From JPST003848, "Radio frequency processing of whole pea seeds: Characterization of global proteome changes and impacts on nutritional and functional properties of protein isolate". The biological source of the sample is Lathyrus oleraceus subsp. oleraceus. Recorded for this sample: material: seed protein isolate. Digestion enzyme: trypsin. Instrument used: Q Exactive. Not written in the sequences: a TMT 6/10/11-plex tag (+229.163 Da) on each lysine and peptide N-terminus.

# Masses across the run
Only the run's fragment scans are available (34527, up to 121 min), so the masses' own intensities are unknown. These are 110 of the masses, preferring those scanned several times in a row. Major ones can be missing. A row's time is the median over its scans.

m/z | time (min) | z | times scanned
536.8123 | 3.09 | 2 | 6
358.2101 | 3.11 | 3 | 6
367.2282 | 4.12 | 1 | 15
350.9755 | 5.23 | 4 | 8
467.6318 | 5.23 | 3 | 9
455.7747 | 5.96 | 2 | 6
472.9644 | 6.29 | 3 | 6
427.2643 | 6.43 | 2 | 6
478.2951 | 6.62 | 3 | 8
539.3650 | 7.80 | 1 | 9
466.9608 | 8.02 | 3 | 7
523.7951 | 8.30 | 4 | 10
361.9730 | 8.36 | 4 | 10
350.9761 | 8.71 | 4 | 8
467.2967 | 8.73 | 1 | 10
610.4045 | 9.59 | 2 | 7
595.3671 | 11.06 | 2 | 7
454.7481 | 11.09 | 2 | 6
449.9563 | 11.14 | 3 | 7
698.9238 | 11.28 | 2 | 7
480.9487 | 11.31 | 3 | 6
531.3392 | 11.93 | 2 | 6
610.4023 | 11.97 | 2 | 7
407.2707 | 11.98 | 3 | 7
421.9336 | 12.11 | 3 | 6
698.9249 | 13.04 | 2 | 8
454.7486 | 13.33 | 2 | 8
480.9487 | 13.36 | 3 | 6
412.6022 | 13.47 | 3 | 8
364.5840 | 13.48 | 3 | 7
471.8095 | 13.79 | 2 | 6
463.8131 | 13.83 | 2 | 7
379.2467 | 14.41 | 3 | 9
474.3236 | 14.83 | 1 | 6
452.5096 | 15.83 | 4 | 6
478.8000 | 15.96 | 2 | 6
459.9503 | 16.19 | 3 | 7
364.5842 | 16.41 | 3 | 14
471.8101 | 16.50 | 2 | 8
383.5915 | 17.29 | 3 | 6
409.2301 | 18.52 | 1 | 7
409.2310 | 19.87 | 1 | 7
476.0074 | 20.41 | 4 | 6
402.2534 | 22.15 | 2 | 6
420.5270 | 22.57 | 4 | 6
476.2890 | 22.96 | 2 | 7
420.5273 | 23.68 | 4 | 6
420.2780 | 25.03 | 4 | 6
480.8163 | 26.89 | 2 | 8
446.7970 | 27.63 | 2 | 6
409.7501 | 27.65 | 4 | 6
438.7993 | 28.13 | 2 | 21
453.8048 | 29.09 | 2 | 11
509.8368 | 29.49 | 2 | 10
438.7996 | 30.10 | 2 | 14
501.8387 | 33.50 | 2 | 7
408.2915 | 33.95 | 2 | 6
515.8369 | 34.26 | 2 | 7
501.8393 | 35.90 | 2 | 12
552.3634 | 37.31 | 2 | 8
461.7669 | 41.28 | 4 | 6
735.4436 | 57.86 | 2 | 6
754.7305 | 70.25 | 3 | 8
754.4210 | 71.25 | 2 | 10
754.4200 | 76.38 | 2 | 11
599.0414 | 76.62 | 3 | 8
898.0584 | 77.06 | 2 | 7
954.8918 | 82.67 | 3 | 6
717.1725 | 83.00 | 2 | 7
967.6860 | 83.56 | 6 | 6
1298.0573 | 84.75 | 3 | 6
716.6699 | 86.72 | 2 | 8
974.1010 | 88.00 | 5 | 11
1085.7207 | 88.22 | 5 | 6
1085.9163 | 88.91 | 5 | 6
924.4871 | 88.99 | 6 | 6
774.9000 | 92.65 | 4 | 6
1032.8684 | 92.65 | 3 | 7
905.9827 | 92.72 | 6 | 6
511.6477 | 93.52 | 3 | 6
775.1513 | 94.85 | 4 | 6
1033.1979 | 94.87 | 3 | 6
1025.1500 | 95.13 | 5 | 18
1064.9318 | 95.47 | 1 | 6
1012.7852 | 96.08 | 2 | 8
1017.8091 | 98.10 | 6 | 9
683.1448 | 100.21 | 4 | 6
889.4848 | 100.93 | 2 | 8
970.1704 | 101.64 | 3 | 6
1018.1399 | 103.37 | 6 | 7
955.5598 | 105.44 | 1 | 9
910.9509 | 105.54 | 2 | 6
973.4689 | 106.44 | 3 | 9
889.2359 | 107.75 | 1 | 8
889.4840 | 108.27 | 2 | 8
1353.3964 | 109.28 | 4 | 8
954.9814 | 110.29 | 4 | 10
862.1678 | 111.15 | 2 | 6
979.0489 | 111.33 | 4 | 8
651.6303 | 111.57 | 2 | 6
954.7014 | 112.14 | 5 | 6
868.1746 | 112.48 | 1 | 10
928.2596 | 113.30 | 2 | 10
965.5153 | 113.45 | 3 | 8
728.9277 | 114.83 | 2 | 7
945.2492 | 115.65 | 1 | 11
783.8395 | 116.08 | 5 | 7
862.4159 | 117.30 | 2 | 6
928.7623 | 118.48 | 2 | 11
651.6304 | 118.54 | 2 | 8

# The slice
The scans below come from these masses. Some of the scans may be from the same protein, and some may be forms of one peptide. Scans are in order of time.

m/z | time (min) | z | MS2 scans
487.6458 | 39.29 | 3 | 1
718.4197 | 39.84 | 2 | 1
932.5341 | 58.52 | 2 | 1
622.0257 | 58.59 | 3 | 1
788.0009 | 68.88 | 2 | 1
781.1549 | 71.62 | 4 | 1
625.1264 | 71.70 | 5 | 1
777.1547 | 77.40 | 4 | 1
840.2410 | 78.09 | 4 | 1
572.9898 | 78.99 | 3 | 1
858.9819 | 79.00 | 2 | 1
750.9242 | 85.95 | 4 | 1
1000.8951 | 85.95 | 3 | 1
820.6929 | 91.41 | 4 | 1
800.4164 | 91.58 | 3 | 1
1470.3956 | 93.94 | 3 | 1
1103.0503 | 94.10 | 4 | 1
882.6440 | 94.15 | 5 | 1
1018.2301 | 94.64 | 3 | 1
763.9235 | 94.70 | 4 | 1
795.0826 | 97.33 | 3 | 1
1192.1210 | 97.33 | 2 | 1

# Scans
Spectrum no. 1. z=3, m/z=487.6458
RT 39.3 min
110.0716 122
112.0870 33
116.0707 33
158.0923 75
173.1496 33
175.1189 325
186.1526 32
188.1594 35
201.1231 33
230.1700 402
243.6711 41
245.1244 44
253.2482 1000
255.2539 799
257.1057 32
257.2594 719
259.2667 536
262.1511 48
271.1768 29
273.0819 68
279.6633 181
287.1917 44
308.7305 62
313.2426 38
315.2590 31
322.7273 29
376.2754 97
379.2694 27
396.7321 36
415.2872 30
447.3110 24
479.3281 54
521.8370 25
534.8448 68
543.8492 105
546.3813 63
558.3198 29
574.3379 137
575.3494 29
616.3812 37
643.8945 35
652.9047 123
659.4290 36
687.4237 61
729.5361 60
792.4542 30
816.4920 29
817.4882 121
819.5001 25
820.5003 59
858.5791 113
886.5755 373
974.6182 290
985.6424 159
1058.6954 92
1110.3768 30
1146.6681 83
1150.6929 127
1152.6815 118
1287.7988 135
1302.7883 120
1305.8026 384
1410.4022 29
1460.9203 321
Sequences that fit:
- GKIEVTISR | 0.99
Matched peaks:
175.1189  y1
262.1511  y2
575.3494  y5
287.1917  b1
322.7273  b2++
379.2694  b3++
886.5755  b4
985.6424  b5
543.8492  b6++
158.0923  y1-NH3
245.1244  y2-NH3
558.3198  y5-NH3
279.6633  y5-NH3++
534.8448  b6-H2O++
729.5361  a3
858.5791  a4
1460.9203  p
112.0870  imm(R-NH3)
230.1700  intact tag

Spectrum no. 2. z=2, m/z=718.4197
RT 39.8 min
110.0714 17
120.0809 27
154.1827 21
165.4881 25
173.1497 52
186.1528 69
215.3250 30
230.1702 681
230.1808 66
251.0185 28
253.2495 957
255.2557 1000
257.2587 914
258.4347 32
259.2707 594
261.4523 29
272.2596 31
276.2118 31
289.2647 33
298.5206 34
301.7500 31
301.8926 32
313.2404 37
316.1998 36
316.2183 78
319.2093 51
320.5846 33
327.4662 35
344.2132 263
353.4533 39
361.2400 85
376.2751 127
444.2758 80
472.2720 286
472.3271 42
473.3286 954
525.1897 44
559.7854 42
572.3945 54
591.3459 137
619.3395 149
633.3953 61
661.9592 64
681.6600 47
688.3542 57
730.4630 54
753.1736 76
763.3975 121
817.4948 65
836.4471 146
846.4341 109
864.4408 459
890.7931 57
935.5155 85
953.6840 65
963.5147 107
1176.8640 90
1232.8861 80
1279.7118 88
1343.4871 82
Sequences that fit:
- NQFSGTVPK | 0.99
Matched peaks:
376.2751  y1
473.3286  y2
572.3945  y3
730.4630  y5
817.4948  y6
344.2132  b1
472.2720  b2
619.3395  b3
763.3975  b5
864.4408  b6
963.5147  b7
688.3542  b4-H2O
846.4341  b6-H2O
316.2183  a1
444.2758  a2
591.3459  a3
836.4471  a6
935.5155  a7
120.0809  imm(F)
230.1702  intact tag

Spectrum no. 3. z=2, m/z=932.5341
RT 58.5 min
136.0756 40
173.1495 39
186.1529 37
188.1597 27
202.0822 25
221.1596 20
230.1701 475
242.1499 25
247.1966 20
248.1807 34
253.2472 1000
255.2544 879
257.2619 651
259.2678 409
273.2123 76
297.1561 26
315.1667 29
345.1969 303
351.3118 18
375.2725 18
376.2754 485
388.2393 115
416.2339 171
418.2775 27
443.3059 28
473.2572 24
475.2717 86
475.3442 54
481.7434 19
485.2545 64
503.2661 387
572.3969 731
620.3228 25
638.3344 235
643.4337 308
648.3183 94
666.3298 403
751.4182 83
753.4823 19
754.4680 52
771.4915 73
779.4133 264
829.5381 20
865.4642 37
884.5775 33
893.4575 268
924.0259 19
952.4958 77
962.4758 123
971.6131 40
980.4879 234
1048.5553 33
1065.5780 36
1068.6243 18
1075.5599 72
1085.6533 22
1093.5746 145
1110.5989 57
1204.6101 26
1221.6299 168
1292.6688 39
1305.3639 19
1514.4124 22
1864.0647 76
Sequences that fit:
- DASYLNSLQAPVK | 0.99
Matched peaks:
376.2754  y1
475.3442  y2
572.3969  y3
643.4337  y4
771.4915  y5
884.5775  y6
971.6131  y7
1085.6533  y8
345.1969  b1
416.2339  b2
503.2661  b3
666.3298  b4
779.4133  b5
893.4575  b6
980.4879  b7
1093.5746  b8
1221.6299  b9
1292.6688  b10
754.4680  y5-NH3
1068.6243  y8-NH3
485.2545  b3-H2O
648.3183  b4-H2O
962.4758  b7-H2O
1075.5599  b8-H2O
1204.6101  b9-NH3
388.2393  a2
475.2717  a3
638.3344  a4
751.4182  a5
865.4642  a6
952.4958  a7
1065.5780  a8
924.0259  p-NH3++
1864.0647  p
202.0822  internal NS
242.1499  internal LQ
297.1561  internal QAP
315.1667  internal LNS
136.0756  imm(Y)
230.1701  intact tag

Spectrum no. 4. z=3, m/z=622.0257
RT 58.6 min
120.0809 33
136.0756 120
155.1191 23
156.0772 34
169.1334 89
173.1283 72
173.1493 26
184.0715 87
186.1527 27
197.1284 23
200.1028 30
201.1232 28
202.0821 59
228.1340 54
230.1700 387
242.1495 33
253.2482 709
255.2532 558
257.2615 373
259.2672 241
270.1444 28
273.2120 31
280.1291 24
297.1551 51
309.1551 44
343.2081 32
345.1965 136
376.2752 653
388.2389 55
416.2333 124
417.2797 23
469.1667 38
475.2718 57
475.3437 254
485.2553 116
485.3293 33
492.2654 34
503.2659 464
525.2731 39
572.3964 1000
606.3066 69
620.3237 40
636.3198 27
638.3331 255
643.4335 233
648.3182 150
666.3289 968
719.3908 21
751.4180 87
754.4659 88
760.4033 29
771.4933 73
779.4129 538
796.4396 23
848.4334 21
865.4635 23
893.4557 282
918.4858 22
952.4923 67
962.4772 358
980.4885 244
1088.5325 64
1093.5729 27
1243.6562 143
Same neutral mass as scan 3, in a different charge state and at about the same time. The peaks in common include that scan's b6, b7, b8, y1, y2, y3, y4 and y5.
Sequences that fit:
- DASYLNSLQAPVK | 0.99
Matched peaks:
376.2752  y1
475.3437  y2
572.3964  y3
643.4335  y4
771.4933  y5
345.1965  b1
416.2333  b2
503.2659  b3
666.3289  b4
779.4129  b5
893.4557  b6
980.4885  b7
1093.5729  b8
754.4659  y5-NH3
485.2553  b3-H2O
648.3182  b4-H2O
962.4772  b7-H2O
388.2389  a2
475.2718  a3
638.3331  a4
751.4180  a5
865.4635  a6
952.4923  a7
169.1334  internal PV-CO
173.1283  internal SL-CO
184.0715  internal NS-H2O
197.1284  internal PV
200.1028  internal QA
201.1232  internal SL
202.0821  internal NS
228.1340  internal LN
242.1495  internal LQ
297.1551  internal QAP
136.0756  imm(Y)
230.1700  intact tag

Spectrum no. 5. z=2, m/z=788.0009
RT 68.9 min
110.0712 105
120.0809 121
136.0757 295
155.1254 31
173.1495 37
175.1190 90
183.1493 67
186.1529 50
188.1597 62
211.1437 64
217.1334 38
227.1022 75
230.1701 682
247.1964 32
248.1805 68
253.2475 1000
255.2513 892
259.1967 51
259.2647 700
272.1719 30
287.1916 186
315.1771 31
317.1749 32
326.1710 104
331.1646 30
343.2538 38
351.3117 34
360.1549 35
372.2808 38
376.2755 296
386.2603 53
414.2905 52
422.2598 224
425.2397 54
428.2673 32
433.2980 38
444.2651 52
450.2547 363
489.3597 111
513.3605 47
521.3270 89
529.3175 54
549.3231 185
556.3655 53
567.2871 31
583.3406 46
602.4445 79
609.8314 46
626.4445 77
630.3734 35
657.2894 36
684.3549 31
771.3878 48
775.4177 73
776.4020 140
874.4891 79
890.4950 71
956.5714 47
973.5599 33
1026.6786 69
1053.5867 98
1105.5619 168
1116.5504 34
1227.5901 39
Sequences that fit:
- GYVPEVVLIK | 0.99
Matched peaks:
376.2755  y1
489.3597  y2
602.4445  y3
1026.6786  y7
287.1916  b1
450.2547  b2
549.3231  b3
775.4177  b5
874.4891  b6
973.5599  b7
259.1967  a1
422.2598  a2
521.3270  a3
326.1710  internal VPE
425.2397  internal VPEV
136.0757  imm(Y)
230.1701  intact tag

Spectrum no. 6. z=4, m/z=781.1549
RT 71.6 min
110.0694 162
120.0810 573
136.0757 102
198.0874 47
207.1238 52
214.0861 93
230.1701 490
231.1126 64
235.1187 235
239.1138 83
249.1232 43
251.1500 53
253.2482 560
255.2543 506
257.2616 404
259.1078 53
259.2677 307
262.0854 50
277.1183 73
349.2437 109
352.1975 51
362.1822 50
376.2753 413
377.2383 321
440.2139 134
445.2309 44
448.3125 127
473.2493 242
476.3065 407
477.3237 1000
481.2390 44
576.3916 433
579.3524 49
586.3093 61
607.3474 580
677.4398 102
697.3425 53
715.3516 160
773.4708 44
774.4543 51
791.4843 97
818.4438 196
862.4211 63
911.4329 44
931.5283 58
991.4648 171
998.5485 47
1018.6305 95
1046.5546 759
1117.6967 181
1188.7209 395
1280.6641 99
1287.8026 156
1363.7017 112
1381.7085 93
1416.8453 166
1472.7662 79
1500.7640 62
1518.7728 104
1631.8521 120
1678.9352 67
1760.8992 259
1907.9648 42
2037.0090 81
Sequences that fit:
- FVMPGGIDPHTHLEFEFM(+15.99)NTVTK | 0.99
Matched peaks:
376.2753  y1
477.3237  y2
576.3916  y3
677.4398  y4
791.4843  y5
377.2383  b1
476.3065  b2
607.3474  b3
818.4438  b6
931.5283  b7
1046.5546  b8
1280.6641  b10
1381.7085  b11
1518.7728  b12
1631.8521  b13
1760.8992  b14
1907.9648  b15
2037.0090  b16
773.4708  y5-H2O
774.4543  y5-NH3
1363.7017  b11-H2O
1500.7640  b12-H2O
349.2437  a1
448.3125  a2
579.3524  a3
207.1238  internal PH-CO
235.1187  internal PH
239.1138  internal HT
249.1232  internal EF-CO
251.1500  internal HL
259.1078  internal EF-H2O
262.0854  internal M(+15.99)N
277.1183  internal EF
352.1975  internal THL
440.2139  internal PGGID
481.2390  internal THLE
586.3093  internal PHTHL
715.3516  internal PHTHLE
110.0694  imm(H)
120.0810  imm(F)
230.1701  intact tag

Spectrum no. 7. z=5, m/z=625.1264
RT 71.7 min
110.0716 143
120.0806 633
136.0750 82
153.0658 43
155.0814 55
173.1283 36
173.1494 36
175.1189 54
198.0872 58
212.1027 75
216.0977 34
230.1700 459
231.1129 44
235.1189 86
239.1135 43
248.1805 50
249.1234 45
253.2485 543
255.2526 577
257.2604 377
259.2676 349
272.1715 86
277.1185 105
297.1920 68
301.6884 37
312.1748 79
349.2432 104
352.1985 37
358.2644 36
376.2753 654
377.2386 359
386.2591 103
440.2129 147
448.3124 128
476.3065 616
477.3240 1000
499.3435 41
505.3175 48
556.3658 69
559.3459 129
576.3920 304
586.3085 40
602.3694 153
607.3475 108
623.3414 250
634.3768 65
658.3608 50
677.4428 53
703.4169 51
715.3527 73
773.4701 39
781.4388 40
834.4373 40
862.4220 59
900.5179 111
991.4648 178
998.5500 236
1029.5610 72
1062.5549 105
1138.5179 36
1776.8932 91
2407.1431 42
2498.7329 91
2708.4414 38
Same neutral mass as scan 6, at another charge and at about the same time. A modification may sit on another residue here, which would move the fragments between the two sites. Recurring here: that scan's b1, b2, y1, y2, y3 and y4.
Sequences that fit:
- FVM(+15.99)PGGIDPHTHLEFEFMNTVTK | 0.90
Matched peaks:
376.2753  y1
477.3240  y2
576.3920  y3
677.4428  y4
377.2386  b1
476.3065  b2
623.3414  b3
834.4373  b6
1062.5549  b8
1776.8932  b14
358.2644  y1-H2O
773.4701  y5-H2O
559.3459  b3-CH4SO
998.5500  b8-CH4SO
349.2432  a1
448.3124  a2
155.0814  internal PG
198.0872  internal NT-H2O
212.1027  internal PGG
216.0977  internal NT
235.1189  internal PH
239.1135  internal HT
249.1234  internal EF-CO
277.1185  internal EF
352.1985  internal THL
440.2129  internal PGGID
586.3085  internal PHTHL
715.3527  internal PHTHLE
110.0716  imm(H)
120.0806  imm(F)
230.1700  intact tag

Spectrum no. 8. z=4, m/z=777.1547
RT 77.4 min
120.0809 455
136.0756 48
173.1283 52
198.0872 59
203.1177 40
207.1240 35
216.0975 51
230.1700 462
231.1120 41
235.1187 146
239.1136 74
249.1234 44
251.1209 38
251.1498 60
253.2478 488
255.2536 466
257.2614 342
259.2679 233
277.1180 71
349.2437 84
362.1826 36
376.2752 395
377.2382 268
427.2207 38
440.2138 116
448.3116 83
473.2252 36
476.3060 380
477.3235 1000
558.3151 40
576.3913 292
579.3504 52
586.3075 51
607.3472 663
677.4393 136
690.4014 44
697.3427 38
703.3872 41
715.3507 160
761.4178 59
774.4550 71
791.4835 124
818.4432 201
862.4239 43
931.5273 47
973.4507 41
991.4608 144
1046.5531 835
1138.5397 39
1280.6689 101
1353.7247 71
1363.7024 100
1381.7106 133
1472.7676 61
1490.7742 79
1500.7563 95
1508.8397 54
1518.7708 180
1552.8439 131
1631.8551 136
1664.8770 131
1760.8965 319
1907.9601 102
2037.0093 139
Compared with scan 6, this peptide measures about 16.00 Da lighter. The peaks in common include scan 6's b14, b15, b16, y1, y2, y3, y4 and y5.
Sequences that fit:
- FVMPGGIDPHTHLEFEFMNTVTK | 0.99
Matched peaks:
376.2752  y1
477.3235  y2
576.3913  y3
677.4393  y4
791.4835  y5
377.2382  b1
476.3060  b2
607.3472  b3
761.4178  b5
818.4432  b6
931.5273  b7
1046.5531  b8
1280.6689  b10
1381.7106  b11
1518.7708  b12
1631.8551  b13
1760.8965  b14
1907.9601  b15
2037.0093  b16
774.4550  y5-NH3
1363.7024  b11-H2O
1500.7563  b12-H2O
349.2437  a1
448.3116  a2
579.3504  a3
1353.7247  a11
1490.7742  a12
198.0872  internal NT-H2O
207.1240  internal PH-CO
216.0975  internal NT
235.1187  internal PH
239.1136  internal HT
249.1234  internal EF-CO
251.1498  internal HL
277.1180  internal EF
440.2138  internal PGGID
473.2252  internal PHTH
586.3075  internal PHTHL
715.3507  internal PHTHLE
120.0809  imm(F)
230.1700  intact tag

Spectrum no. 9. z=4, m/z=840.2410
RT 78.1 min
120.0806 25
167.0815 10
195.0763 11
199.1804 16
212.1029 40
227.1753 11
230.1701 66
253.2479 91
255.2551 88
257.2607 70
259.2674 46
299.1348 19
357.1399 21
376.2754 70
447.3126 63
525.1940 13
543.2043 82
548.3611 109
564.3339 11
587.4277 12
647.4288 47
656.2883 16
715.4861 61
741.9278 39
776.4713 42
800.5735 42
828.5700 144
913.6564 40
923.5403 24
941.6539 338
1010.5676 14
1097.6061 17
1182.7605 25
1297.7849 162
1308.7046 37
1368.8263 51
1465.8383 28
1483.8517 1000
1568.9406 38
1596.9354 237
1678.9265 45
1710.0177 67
Sequences that fit:
- KGAILPGSDADIIILNPNSSFEVTAK | 0.99
Matched peaks:
376.2754  y1
447.3126  y2
548.3611  y3
647.4288  y4
776.4713  y5
923.5403  y6
1010.5676  y7
1097.6061  y8
1308.7046  y10
587.4277  b1
715.4861  b3
828.5700  b4
941.6539  b5
1182.7605  b8
1297.7849  b9
1368.8263  b10
1483.8517  b11
1596.9354  b12
1710.0177  b13
1465.8383  b11-H2O
800.5735  a4
913.6564  a5
1568.9406  a12
199.1804  internal IL-CO
212.1029  internal NP
227.1753  internal IL
299.1348  internal PNS
357.1399  internal PGSD
543.2043  internal PGSDAD
120.0806  imm(F)
230.1701  intact tag

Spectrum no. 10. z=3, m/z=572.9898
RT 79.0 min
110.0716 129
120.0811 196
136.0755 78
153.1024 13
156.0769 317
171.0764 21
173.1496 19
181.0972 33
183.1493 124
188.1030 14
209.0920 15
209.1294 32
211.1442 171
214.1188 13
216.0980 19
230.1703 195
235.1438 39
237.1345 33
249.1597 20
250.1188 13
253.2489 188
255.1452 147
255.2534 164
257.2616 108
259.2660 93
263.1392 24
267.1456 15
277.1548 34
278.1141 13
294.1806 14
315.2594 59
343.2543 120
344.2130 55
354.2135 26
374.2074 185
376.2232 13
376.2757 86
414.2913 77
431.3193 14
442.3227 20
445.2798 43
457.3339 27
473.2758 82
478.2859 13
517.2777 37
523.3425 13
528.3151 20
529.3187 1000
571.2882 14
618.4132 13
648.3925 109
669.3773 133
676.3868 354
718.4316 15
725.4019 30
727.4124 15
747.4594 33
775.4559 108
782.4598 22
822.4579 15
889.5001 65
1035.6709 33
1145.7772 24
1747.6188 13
Sequences that fit:
- LADFVNTPLYVVH | 0.99
Matched peaks:
156.0769  y1
255.1452  y2
354.2135  y3
517.2777  y4
727.4124  y6
343.2543  b1
414.2913  b2
529.3187  b3
676.3868  b4
775.4559  b5
889.5001  b6
237.1345  y2-H2O
315.2594  a1
648.3925  a4
747.4594  a5
183.1493  internal PL-CO
188.1030  internal NT-CO
211.1442  internal PL
214.1188  internal VN
216.0980  internal NT
235.1438  internal YV-CO
249.1597  internal LY-CO
263.1392  internal YV
277.1548  internal LY
374.2074  internal PLY
376.2232  internal LYV
473.2758  internal PLYV
110.0716  imm(H)
120.0811  imm(F)
136.0755  imm(Y)
230.1703  intact tag

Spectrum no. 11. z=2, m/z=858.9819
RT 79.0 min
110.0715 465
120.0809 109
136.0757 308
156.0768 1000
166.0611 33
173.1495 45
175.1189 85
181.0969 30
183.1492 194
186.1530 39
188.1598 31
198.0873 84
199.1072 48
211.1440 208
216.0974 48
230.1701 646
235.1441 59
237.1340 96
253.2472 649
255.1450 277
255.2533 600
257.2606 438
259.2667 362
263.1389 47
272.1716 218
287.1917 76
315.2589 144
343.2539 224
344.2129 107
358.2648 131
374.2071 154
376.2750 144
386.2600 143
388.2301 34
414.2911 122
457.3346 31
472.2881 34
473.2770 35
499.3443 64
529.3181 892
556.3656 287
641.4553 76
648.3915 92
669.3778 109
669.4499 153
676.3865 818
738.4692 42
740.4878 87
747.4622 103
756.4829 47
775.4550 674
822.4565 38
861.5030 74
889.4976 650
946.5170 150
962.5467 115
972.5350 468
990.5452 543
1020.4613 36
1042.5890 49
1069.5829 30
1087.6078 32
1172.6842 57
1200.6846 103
Same neutral mass as scan 10, at another charge and at about the same time. The peaks in common include that scan's b1, b2, b3, b4, b5, b6, y1 and y2.
Sequences that fit:
- LADFVNTPLYVVH | 0.99
Matched peaks:
156.0768  y1
255.1450  y2
343.2539  b1
414.2911  b2
529.3181  b3
676.3865  b4
775.4550  b5
889.4976  b6
990.5452  b7
1087.6078  b8
1200.6846  b9
237.1340  y2-H2O
972.5350  b7-H2O
1069.5829  b8-H2O
315.2589  a1
648.3915  a4
747.4622  a5
861.5030  a6
962.5467  a7
1172.6842  a9
181.0969  internal TP-H2O
183.1492  internal PL-CO
198.0873  internal NT-H2O
199.1072  internal TP
211.1440  internal PL
216.0974  internal NT
235.1441  internal YV-CO
263.1389  internal YV
374.2071  internal PLY
473.2770  internal PLYV
110.0715  imm(H)
120.0809  imm(F)
136.0757  imm(Y)
230.1701  intact tag

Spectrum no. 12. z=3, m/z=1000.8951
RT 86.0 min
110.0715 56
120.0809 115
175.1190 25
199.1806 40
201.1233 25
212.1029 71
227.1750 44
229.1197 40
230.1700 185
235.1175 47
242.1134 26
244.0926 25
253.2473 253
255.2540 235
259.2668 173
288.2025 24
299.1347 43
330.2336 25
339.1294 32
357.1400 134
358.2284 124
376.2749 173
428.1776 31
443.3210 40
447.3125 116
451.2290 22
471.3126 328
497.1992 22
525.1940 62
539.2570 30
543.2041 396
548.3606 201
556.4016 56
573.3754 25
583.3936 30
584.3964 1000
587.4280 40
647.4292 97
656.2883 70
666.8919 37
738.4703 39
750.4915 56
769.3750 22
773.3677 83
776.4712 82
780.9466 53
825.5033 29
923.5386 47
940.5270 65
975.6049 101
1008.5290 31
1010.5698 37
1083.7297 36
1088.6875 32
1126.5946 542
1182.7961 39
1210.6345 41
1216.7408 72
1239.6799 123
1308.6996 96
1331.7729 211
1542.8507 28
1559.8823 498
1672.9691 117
Against scan 9, this peptide measures about 357.27 Da lighter. The peaks in common include that scan's y1, y2, y3, y4, y5, y6, y7 and y10. Shifted by that mass: that scan's b5 to 584.3964 (b4 here), b8 to 825.5033 (b7 here), b9 to 940.5270 (b8 here), b11 to 1126.5946 (b10 here), b12 to 1239.6799 (b11 here).
Sequences that fit:
- GAILPGSDADIIILNPNSSFEVTAK | 0.99
Matched peaks:
376.2749  y1
447.3125  y2
548.3606  y3
647.4292  y4
776.4712  y5
923.5386  y6
1010.5698  y7
1308.6996  y10
358.2284  b2
471.3126  b3
584.3964  b4
738.4703  b6
825.5033  b7
940.5270  b8
1126.5946  b10
1239.6799  b11
330.2336  a2
443.3210  a3
556.4016  a4
199.1806  internal IL-CO
201.1233  internal VT
212.1029  internal NP
227.1750  internal IL
229.1197  internal DI
242.1134  internal PGS
299.1347  internal PNS
357.1400  internal PGSD
428.1776  internal PGSDA
543.2041  internal PGSDAD
120.0809  imm(F)
230.1700  intact tag

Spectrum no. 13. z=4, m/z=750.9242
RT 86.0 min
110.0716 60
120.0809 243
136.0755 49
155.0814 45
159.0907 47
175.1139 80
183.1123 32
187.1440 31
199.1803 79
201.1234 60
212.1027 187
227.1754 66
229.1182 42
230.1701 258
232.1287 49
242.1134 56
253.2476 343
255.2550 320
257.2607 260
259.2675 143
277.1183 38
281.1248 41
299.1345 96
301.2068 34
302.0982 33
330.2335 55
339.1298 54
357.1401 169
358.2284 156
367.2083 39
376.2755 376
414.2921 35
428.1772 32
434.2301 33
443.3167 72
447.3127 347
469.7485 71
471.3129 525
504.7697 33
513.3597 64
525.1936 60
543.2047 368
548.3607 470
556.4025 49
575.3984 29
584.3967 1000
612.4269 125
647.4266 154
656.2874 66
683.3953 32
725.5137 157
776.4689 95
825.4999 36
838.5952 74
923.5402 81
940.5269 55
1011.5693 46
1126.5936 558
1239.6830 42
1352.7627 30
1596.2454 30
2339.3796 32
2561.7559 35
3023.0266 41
The same neutral mass as scan 12, in a different charge state and at about the same time. The peaks in common include scan 12's b10, b11, y1, y2, y3, y4, y5 and y6.
Sequences that fit:
- GAILPGSDADIIILNPNSSFEVTAK | 0.99
Matched peaks:
376.2755  y1
447.3127  y2
548.3607  y3
647.4266  y4
776.4689  y5
923.5402  y6
358.2284  b2
471.3129  b3
584.3967  b4
825.4999  b7
940.5269  b8
1011.5693  b9
1126.5936  b10
1239.6830  b11
1352.7627  b12
330.2335  a2
443.3167  a3
556.4025  a4
155.0814  internal PG
183.1123  internal VT-H2O
199.1803  internal IL-CO
201.1234  internal VT
212.1027  internal NP
227.1754  internal IL
229.1182  internal DI
242.1134  internal PGS
277.1183  internal FE
281.1248  internal PNS-H2O
299.1345  internal PNS
302.0982  internal DAD
357.1401  internal PGSD
428.1772  internal PGSDA
543.2047  internal PGSDAD
120.0809  imm(F)
230.1701  intact tag

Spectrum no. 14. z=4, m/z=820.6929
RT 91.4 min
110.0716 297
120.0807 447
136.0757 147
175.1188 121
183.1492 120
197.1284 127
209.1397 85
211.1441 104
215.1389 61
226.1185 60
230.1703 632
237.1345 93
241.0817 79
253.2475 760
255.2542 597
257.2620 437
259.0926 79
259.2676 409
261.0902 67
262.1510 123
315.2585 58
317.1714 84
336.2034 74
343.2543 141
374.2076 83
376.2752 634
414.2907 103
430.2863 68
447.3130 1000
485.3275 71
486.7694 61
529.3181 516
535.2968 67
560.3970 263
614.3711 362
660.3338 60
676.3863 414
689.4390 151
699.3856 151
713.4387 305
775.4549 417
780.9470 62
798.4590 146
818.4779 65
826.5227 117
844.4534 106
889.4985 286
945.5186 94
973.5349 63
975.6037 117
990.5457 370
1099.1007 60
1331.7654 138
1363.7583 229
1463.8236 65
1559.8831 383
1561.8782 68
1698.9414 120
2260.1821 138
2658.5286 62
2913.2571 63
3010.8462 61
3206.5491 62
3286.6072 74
Relative to scan 11, this peptide measures about 1562.79 Da heavier. Recurring here: scan 11's b1, b2, b3, b4, b5, b6 and b7.
Sequences that fit:
- LADFVNTPLYVVHVMSIDAM(+15.99)EEIAK | 0.55
- LADFVNTPLYVVHVM(+15.99)SIDAMEEIAK | 0.45
Localization is not certain.
Matched peaks for the first candidate:
376.2752  y1
447.3130  y2
560.3970  y3
689.4390  y4
818.4779  y5
343.2543  b1
414.2907  b2
529.3181  b3
676.3863  b4
775.4549  b5
889.4985  b6
990.5457  b7
1561.8782  b12
1698.9414  b13
430.2863  y2-NH3
315.2585  a1
183.1492  internal PL-CO
209.1397  internal VH-CO
211.1441  internal PL
237.1345  internal VH
241.0817  internal EE-H2O
259.0926  internal EE
336.2034  internal VVH
374.2076  internal PLY
110.0716  imm(H)
120.0807  imm(F)
136.0757  imm(Y)
230.1703  intact tag

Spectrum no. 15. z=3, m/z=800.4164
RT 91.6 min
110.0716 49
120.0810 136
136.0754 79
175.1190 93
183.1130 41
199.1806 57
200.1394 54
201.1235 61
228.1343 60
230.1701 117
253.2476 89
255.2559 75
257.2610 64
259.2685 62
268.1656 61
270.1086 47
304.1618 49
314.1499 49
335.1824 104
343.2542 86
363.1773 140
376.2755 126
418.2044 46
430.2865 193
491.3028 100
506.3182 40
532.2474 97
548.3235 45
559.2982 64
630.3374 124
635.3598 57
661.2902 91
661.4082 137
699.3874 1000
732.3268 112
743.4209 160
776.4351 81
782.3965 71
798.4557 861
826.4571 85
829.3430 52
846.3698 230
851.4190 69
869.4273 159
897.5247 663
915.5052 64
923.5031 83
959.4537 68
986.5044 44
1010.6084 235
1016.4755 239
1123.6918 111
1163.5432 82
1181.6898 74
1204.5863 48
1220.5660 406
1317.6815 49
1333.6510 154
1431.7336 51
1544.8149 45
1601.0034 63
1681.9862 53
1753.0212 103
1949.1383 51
Sequences that fit:
- YIEM(+15.99)SPFSYLFDGLDK | 0.90
Matched peaks:
376.2755  y1
491.3028  y2
661.4082  y4
776.4351  y5
923.5031  y6
506.3182  b2
635.3598  b3
782.3965  b4
869.4273  b5
851.4190  b5-H2O
120.0810  imm(F)
136.0754  imm(Y)
230.1701  intact tag
Probably co-isolated: LSPGDVVIIPAGHPVAITASSNLNLLGFGINAENNER [z=5] - y1 175.1190, y2 304.1618, y3 418.2044, b2 430.2865, y4 532.2474, y5 661.2902, b5 699.3874, y6 732.3268, b6 798.4557, y7 846.3698, b7 897.5247, y8 959.4537, b8 1010.6084, y9 1016.4755, b9 1123.6918, y10 1163.5432, y11 1220.5660, y12 1333.6510, b15 1681.9862, b16 1753.0212

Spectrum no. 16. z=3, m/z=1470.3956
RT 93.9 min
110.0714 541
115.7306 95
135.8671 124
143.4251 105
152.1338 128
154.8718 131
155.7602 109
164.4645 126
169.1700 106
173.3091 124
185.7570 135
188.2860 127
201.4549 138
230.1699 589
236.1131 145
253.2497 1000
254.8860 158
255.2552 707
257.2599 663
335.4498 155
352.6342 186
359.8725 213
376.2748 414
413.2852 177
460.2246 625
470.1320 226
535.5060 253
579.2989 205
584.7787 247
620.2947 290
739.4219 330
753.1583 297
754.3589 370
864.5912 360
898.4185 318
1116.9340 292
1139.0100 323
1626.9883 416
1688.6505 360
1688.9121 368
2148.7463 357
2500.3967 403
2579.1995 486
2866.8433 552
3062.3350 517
Sequences that fit:
- DDFFSGQAAALAGGTTM(+15.99)HIDFAIPIDGSLTAGFEAYEK | 0.60
Matched peaks:
376.2748  y1
739.4219  y4
460.2246  b2
754.3589  b4
898.4185  b6
579.2989  a3
110.0714  imm(H)
230.1699  intact tag

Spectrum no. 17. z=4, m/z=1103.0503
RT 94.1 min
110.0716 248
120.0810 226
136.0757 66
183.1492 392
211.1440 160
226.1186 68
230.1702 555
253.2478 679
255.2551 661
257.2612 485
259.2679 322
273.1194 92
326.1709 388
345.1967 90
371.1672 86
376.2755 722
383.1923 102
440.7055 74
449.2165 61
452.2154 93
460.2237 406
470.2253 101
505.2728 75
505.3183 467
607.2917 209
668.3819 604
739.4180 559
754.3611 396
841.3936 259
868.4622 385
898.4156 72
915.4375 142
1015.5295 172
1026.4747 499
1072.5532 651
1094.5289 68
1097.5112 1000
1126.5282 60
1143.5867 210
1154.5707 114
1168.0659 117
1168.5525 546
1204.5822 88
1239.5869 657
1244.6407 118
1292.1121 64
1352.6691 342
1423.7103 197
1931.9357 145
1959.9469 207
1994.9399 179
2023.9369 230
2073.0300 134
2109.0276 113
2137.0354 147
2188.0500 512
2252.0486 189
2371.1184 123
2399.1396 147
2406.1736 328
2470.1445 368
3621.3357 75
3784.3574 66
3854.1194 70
Sequences that fit:
- DDFFSGQAAALAGGTTM(+15.99)HIDFAIPIDGSLTAGFEAYEK | 0.99
Matched peaks:
376.2755  y1
505.3183  y2
668.3819  y3
739.4180  y4
868.4622  y5
1015.5295  y6
1072.5532  y7
1143.5867  y8
1244.6407  y9
345.1967  b1
460.2237  b2
607.2917  b3
754.3611  b4
841.3936  b5
898.4156  b6
1026.4747  b7
1097.5112  b8
1168.5525  b9
1239.5869  b10
1352.6691  b11
1423.7103  b12
2023.9369  b18
2137.0354  b19
2252.0486  b20
1126.5282  b20++
2470.1445  b22
1292.1121  b23++
1959.9469  b18-CH4SO
2073.0300  b19-CH4SO
2188.0500  b20-CH4SO
2109.0276  a19
183.1492  internal IP-CO
211.1440  internal IP
273.1194  internal SGQ
326.1709  internal PID
383.1923  internal PIDG
470.2253  internal PIDGS
110.0716  imm(H)
120.0810  imm(F)
136.0757  imm(Y)
230.1702  intact tag

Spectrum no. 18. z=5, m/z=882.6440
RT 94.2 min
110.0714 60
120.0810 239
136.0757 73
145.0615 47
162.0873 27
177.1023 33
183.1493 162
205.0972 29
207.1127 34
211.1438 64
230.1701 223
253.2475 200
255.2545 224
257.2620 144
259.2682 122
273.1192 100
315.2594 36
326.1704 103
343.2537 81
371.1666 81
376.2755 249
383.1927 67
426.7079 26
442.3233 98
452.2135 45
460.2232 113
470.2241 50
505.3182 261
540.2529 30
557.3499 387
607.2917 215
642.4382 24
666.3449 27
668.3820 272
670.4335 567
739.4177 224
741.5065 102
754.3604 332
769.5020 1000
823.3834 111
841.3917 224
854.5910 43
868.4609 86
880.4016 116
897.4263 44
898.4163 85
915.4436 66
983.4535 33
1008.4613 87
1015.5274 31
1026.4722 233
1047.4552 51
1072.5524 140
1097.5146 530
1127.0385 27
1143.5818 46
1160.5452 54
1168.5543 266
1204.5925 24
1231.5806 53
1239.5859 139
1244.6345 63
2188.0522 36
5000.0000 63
The same neutral mass as scan 17, in a different charge state and at about the same time. The peaks in common include scan 17's y2, y3, y4, y5, y6, y7, y8 and y9.
Sequences that fit:
- DDFFSGQAAALAGGTTM(+15.99)HIDFAIPIDGSLTAGFEAYEK | 0.90
Matched peaks:
376.2755  y1
505.3182  y2
668.3820  y3
739.4177  y4
868.4609  y5
1015.5274  y6
1072.5524  y7
1143.5818  y8
1244.6345  y9
460.2232  b2
607.2917  b3
754.3604  b4
841.3917  b5
898.4163  b6
1026.4722  b7
1097.5146  b8
1168.5543  b9
1239.5859  b10
823.3834  b5-H2O
880.4016  b6-H2O
1008.4613  b7-H2O
2188.0522  b20-CH4SO
145.0615  internal SG
177.1023  internal GF-CO
183.1493  internal IP-CO
205.0972  internal GF
211.1438  internal IP
273.1192  internal SGQ
326.1704  internal PID
383.1927  internal PIDG
470.2241  internal PIDGS
110.0714  imm(H)
120.0810  imm(F)
136.0757  imm(Y)
230.1701  intact tag

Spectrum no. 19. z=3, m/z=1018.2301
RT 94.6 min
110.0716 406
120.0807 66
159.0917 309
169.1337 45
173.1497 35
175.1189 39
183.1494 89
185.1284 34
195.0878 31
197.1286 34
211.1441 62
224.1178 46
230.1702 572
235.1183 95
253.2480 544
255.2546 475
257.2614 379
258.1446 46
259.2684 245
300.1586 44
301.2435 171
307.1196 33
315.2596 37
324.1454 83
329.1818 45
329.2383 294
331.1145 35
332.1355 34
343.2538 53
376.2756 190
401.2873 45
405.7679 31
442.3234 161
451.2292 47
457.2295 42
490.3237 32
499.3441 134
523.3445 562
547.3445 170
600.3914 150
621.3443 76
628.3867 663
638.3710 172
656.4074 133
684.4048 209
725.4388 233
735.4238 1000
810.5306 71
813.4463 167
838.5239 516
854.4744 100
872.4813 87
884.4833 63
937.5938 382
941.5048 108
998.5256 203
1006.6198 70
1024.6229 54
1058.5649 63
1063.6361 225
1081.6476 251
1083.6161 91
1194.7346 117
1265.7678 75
Sequences that fit:
- VIGEPIVSGLALDDSWLWHPDFK | 0.99
Matched peaks:
376.2756  y1
523.3445  y2
638.3710  y3
735.4238  y4
872.4813  y5
1058.5649  y6
329.2383  b1
442.3234  b2
499.3441  b3
628.3867  b4
725.4388  b5
838.5239  b6
937.5938  b7
1024.6229  b8
1081.6476  b9
1194.7346  b10
1265.7678  b11
621.3443  y3-NH3
854.4744  y5-H2O
1006.6198  b8-H2O
1063.6361  b9-H2O
301.2435  a1
600.3914  a4
810.5306  a6
183.1494  internal PI-CO
185.1284  internal LA
211.1441  internal PI
235.1183  internal HP
258.1446  internal SGL
324.1454  internal WH
329.1818  internal SGLA
110.0716  imm(H)
120.0807  imm(F)
159.0917  imm(W)
230.1702  intact tag

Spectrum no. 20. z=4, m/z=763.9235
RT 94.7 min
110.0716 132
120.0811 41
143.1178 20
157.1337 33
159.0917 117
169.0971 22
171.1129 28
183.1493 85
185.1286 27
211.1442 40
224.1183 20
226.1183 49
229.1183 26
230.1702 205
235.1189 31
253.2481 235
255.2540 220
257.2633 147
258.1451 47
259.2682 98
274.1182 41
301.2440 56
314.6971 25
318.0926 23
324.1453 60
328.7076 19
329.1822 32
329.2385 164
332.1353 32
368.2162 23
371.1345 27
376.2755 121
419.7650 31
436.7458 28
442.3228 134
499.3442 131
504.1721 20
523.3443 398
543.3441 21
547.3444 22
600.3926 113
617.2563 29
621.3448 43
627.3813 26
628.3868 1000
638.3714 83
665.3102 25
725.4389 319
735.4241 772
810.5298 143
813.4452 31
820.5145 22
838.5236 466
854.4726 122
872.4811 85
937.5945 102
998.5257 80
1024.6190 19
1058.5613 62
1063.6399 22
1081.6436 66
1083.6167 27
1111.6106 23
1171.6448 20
Same neutral mass as scan 19, at another charge and at about the same time. Recurring here: scan 19's b8, b9, y1, y2, y3, y4, y5 and y6.
Sequences that fit:
- VIGEPIVSGLALDDSWLWHPDFK | 0.99
Matched peaks:
376.2755  y1
523.3443  y2
638.3714  y3
735.4241  y4
368.2162  y4++
872.4811  y5
436.7458  y5++
1058.5613  y6
1171.6448  y7
329.2385  b1
442.3228  b2
499.3442  b3
628.3868  b4
725.4389  b5
838.5236  b6
937.5945  b7
1024.6190  b8
1081.6436  b9
621.3448  y3-NH3
854.4726  y5-H2O
820.5145  b6-H2O
1063.6399  b9-H2O
301.2440  a1
600.3926  a4
810.5298  a6
143.1178  internal IG-CO
157.1337  internal LA-CO
171.1129  internal IG
183.1493  internal PI-CO
185.1286  internal LA
211.1442  internal PI
229.1183  internal LD
235.1189  internal HP
258.1451  internal SGL
274.1182  internal SW
318.0926  internal DDS
324.1453  internal WH
329.1822  internal SGLA
504.1721  internal DDSW
110.0716  imm(H)
120.0811  imm(F)
159.0917  imm(W)
230.1702  intact tag

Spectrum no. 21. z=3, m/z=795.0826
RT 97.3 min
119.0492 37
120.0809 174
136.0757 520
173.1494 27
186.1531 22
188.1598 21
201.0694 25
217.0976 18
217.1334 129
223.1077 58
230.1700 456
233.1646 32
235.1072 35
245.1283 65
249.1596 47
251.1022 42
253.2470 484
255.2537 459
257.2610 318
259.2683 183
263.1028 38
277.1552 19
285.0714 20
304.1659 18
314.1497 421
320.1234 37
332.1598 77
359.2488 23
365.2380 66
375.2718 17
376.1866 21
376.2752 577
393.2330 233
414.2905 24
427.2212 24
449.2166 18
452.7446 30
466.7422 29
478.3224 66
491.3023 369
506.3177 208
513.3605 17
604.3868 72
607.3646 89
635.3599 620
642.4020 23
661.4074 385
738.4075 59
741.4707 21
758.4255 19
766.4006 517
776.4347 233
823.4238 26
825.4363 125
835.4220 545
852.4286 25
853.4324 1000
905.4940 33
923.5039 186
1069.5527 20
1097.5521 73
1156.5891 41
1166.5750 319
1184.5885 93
Compared with scan 15, the neutral mass is about 16.00 Da lighter. The peaks in common include that scan's b2, b3, y1, y2, y4, y5 and y6. Shifted by that mass: that scan's b4 to 766.4006, b5 to 853.4324.
Sequences that fit:
- YIEMSPFSYLFDGLDK | 0.99
Matched peaks:
376.2752  y1
491.3023  y2
604.3868  y3
661.4074  y4
776.4347  y5
923.5039  y6
393.2330  b1
506.3177  b2
635.3599  b3
766.4006  b4
853.4324  b5
1097.5521  b7
1184.5885  b8
359.2488  y1-NH3
758.4255  y5-H2O
905.4940  y6-H2O
835.4220  b5-H2O
1166.5750  b8-H2O
365.2380  a1
478.3224  a2
607.3646  a3
738.4075  a4
825.4363  a5
1069.5527  a7
1156.5891  a8
217.0976  internal FS-H2O
217.1334  internal PF-CO
223.1077  internal SY-CO
235.1072  internal FS
245.1283  internal PF
249.1596  internal YL-CO
251.1022  internal SY
263.1028  internal FD
277.1552  internal YL
314.1497  internal SPF-H2O
320.1234  internal FDG
332.1598  internal SPF
376.1866  internal LFD
120.0809  imm(F)
136.0757  imm(Y)
230.1700  intact tag

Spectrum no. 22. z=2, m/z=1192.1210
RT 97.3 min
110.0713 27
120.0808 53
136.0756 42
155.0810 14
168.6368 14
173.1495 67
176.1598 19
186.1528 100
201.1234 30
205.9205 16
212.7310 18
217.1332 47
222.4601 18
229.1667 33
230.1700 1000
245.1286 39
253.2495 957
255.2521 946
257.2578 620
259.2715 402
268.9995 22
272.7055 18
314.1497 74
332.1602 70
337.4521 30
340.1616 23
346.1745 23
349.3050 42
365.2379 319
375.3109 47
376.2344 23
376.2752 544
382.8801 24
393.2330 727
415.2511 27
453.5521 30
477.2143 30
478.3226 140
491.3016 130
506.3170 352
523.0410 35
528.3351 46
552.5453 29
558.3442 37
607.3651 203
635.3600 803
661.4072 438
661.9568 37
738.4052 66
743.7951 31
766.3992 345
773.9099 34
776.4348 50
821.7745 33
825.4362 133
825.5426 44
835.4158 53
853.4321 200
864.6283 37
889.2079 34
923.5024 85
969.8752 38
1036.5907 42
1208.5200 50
Same neutral mass as scan 21, in a different charge state and at about the same time. Shared peaks include that scan's b3, b4, b5, y1, y2, y4, y5 and y6.
Sequences that fit:
- YIEMSPFSYLFDGLDK | 0.99
Matched peaks:
376.2752  y1
491.3016  y2
661.4072  y4
776.4348  y5
923.5024  y6
1036.5907  y7
393.2330  b1
506.3170  b2
635.3600  b3
766.3992  b4
853.4321  b5
835.4158  b5-H2O
365.2379  a1
478.3226  a2
607.3651  a3
738.4052  a4
825.4362  a5
217.1332  internal PF-CO
245.1286  internal PF
314.1497  internal SPF-H2O
332.1602  internal SPF
120.0808  imm(F)
136.0756  imm(Y)
230.1700  intact tag

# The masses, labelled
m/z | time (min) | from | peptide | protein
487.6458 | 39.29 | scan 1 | GKIEVTISR | dihydropyrimidinase (A0A9D4Y6S0)
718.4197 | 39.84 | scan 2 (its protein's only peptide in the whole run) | NQFSGTVPK | Leucine-rich repeat-containing N-terminal plant-type domain-containing protein (A0A9D5AJQ2) (rests on one peptide)
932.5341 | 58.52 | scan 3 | DASYLNSLQAPVK | dihydropyrimidinase (A0A9D4Y6S0)
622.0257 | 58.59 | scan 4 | DASYLNSLQAPVK | dihydropyrimidinase (A0A9D4Y6S0)
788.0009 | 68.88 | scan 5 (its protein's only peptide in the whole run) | GYVPEVVLIK | 60S ribosomal export protein NMD3 (A0A9D5AGB4) (rests on one peptide)
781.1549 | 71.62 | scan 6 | FVMPGGIDPHTHLEFEFM(+15.99)NTVTK | dihydropyrimidinase (A0A9D4Y6S0)
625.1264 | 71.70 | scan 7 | FVM(+15.99)PGGIDPHTHLEFEFMNTVTK | dihydropyrimidinase (A0A9D4Y6S0)
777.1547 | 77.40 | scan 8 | FVMPGGIDPHTHLEFEFMNTVTK | dihydropyrimidinase (A0A9D4Y6S0)
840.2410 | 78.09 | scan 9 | KGAILPGSDADIIILNPNSSFEVTAK | dihydropyrimidinase (A0A9D4Y6S0)
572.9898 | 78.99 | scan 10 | LADFVNTPLYVVH | dihydropyrimidinase (A0A9D4Y6S0)
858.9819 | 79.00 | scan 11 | LADFVNTPLYVVH | dihydropyrimidinase (A0A9D4Y6S0)
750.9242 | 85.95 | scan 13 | GAILPGSDADIIILNPNSSFEVTAK | dihydropyrimidinase (A0A9D4Y6S0)
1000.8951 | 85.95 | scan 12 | GAILPGSDADIIILNPNSSFEVTAK | dihydropyrimidinase (A0A9D4Y6S0)
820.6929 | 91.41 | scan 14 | LADFVNTPLYVVHVMSIDAM(+15.99)EEIAK (site uncertain) | dihydropyrimidinase (A0A9D4Y6S0)
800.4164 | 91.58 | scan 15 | YIEM(+15.99)SPFSYLFDGLDK | dihydropyrimidinase (A0A9D4Y6S0)
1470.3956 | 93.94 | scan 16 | DDFFSGQAAALAGGTTM(+15.99)HIDFAIPIDGSLTAGFEAYEK (uncertain) | dihydropyrimidinase (A0A9D4Y6S0), if the peptide is right
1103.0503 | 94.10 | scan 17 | DDFFSGQAAALAGGTTM(+15.99)HIDFAIPIDGSLTAGFEAYEK | dihydropyrimidinase (A0A9D4Y6S0)
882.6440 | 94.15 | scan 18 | DDFFSGQAAALAGGTTM(+15.99)HIDFAIPIDGSLTAGFEAYEK | dihydropyrimidinase (A0A9D4Y6S0)
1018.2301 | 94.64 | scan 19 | VIGEPIVSGLALDDSWLWHPDFK | a variant or close relative of dihydropyrimidinase (A0A9D4Y6S0)
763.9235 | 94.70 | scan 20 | VIGEPIVSGLALDDSWLWHPDFK | a variant or close relative of dihydropyrimidinase (A0A9D4Y6S0)
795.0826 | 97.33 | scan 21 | YIEMSPFSYLFDGLDK | dihydropyrimidinase (A0A9D4Y6S0)
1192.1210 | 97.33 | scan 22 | YIEMSPFSYLFDGLDK | dihydropyrimidinase (A0A9D4Y6S0)

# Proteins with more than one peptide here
- Scans 1, 3, 4, 6, 7, 8, 9, 10, 11, 12, 13, 14, 15, 17, 18, 19, 20, 21 and 22: 10 peptides of dihydropyrimidinase (KIW84_020585, A0A9D4Y6S0) or of its close relatives. Scan 16 may belong here too.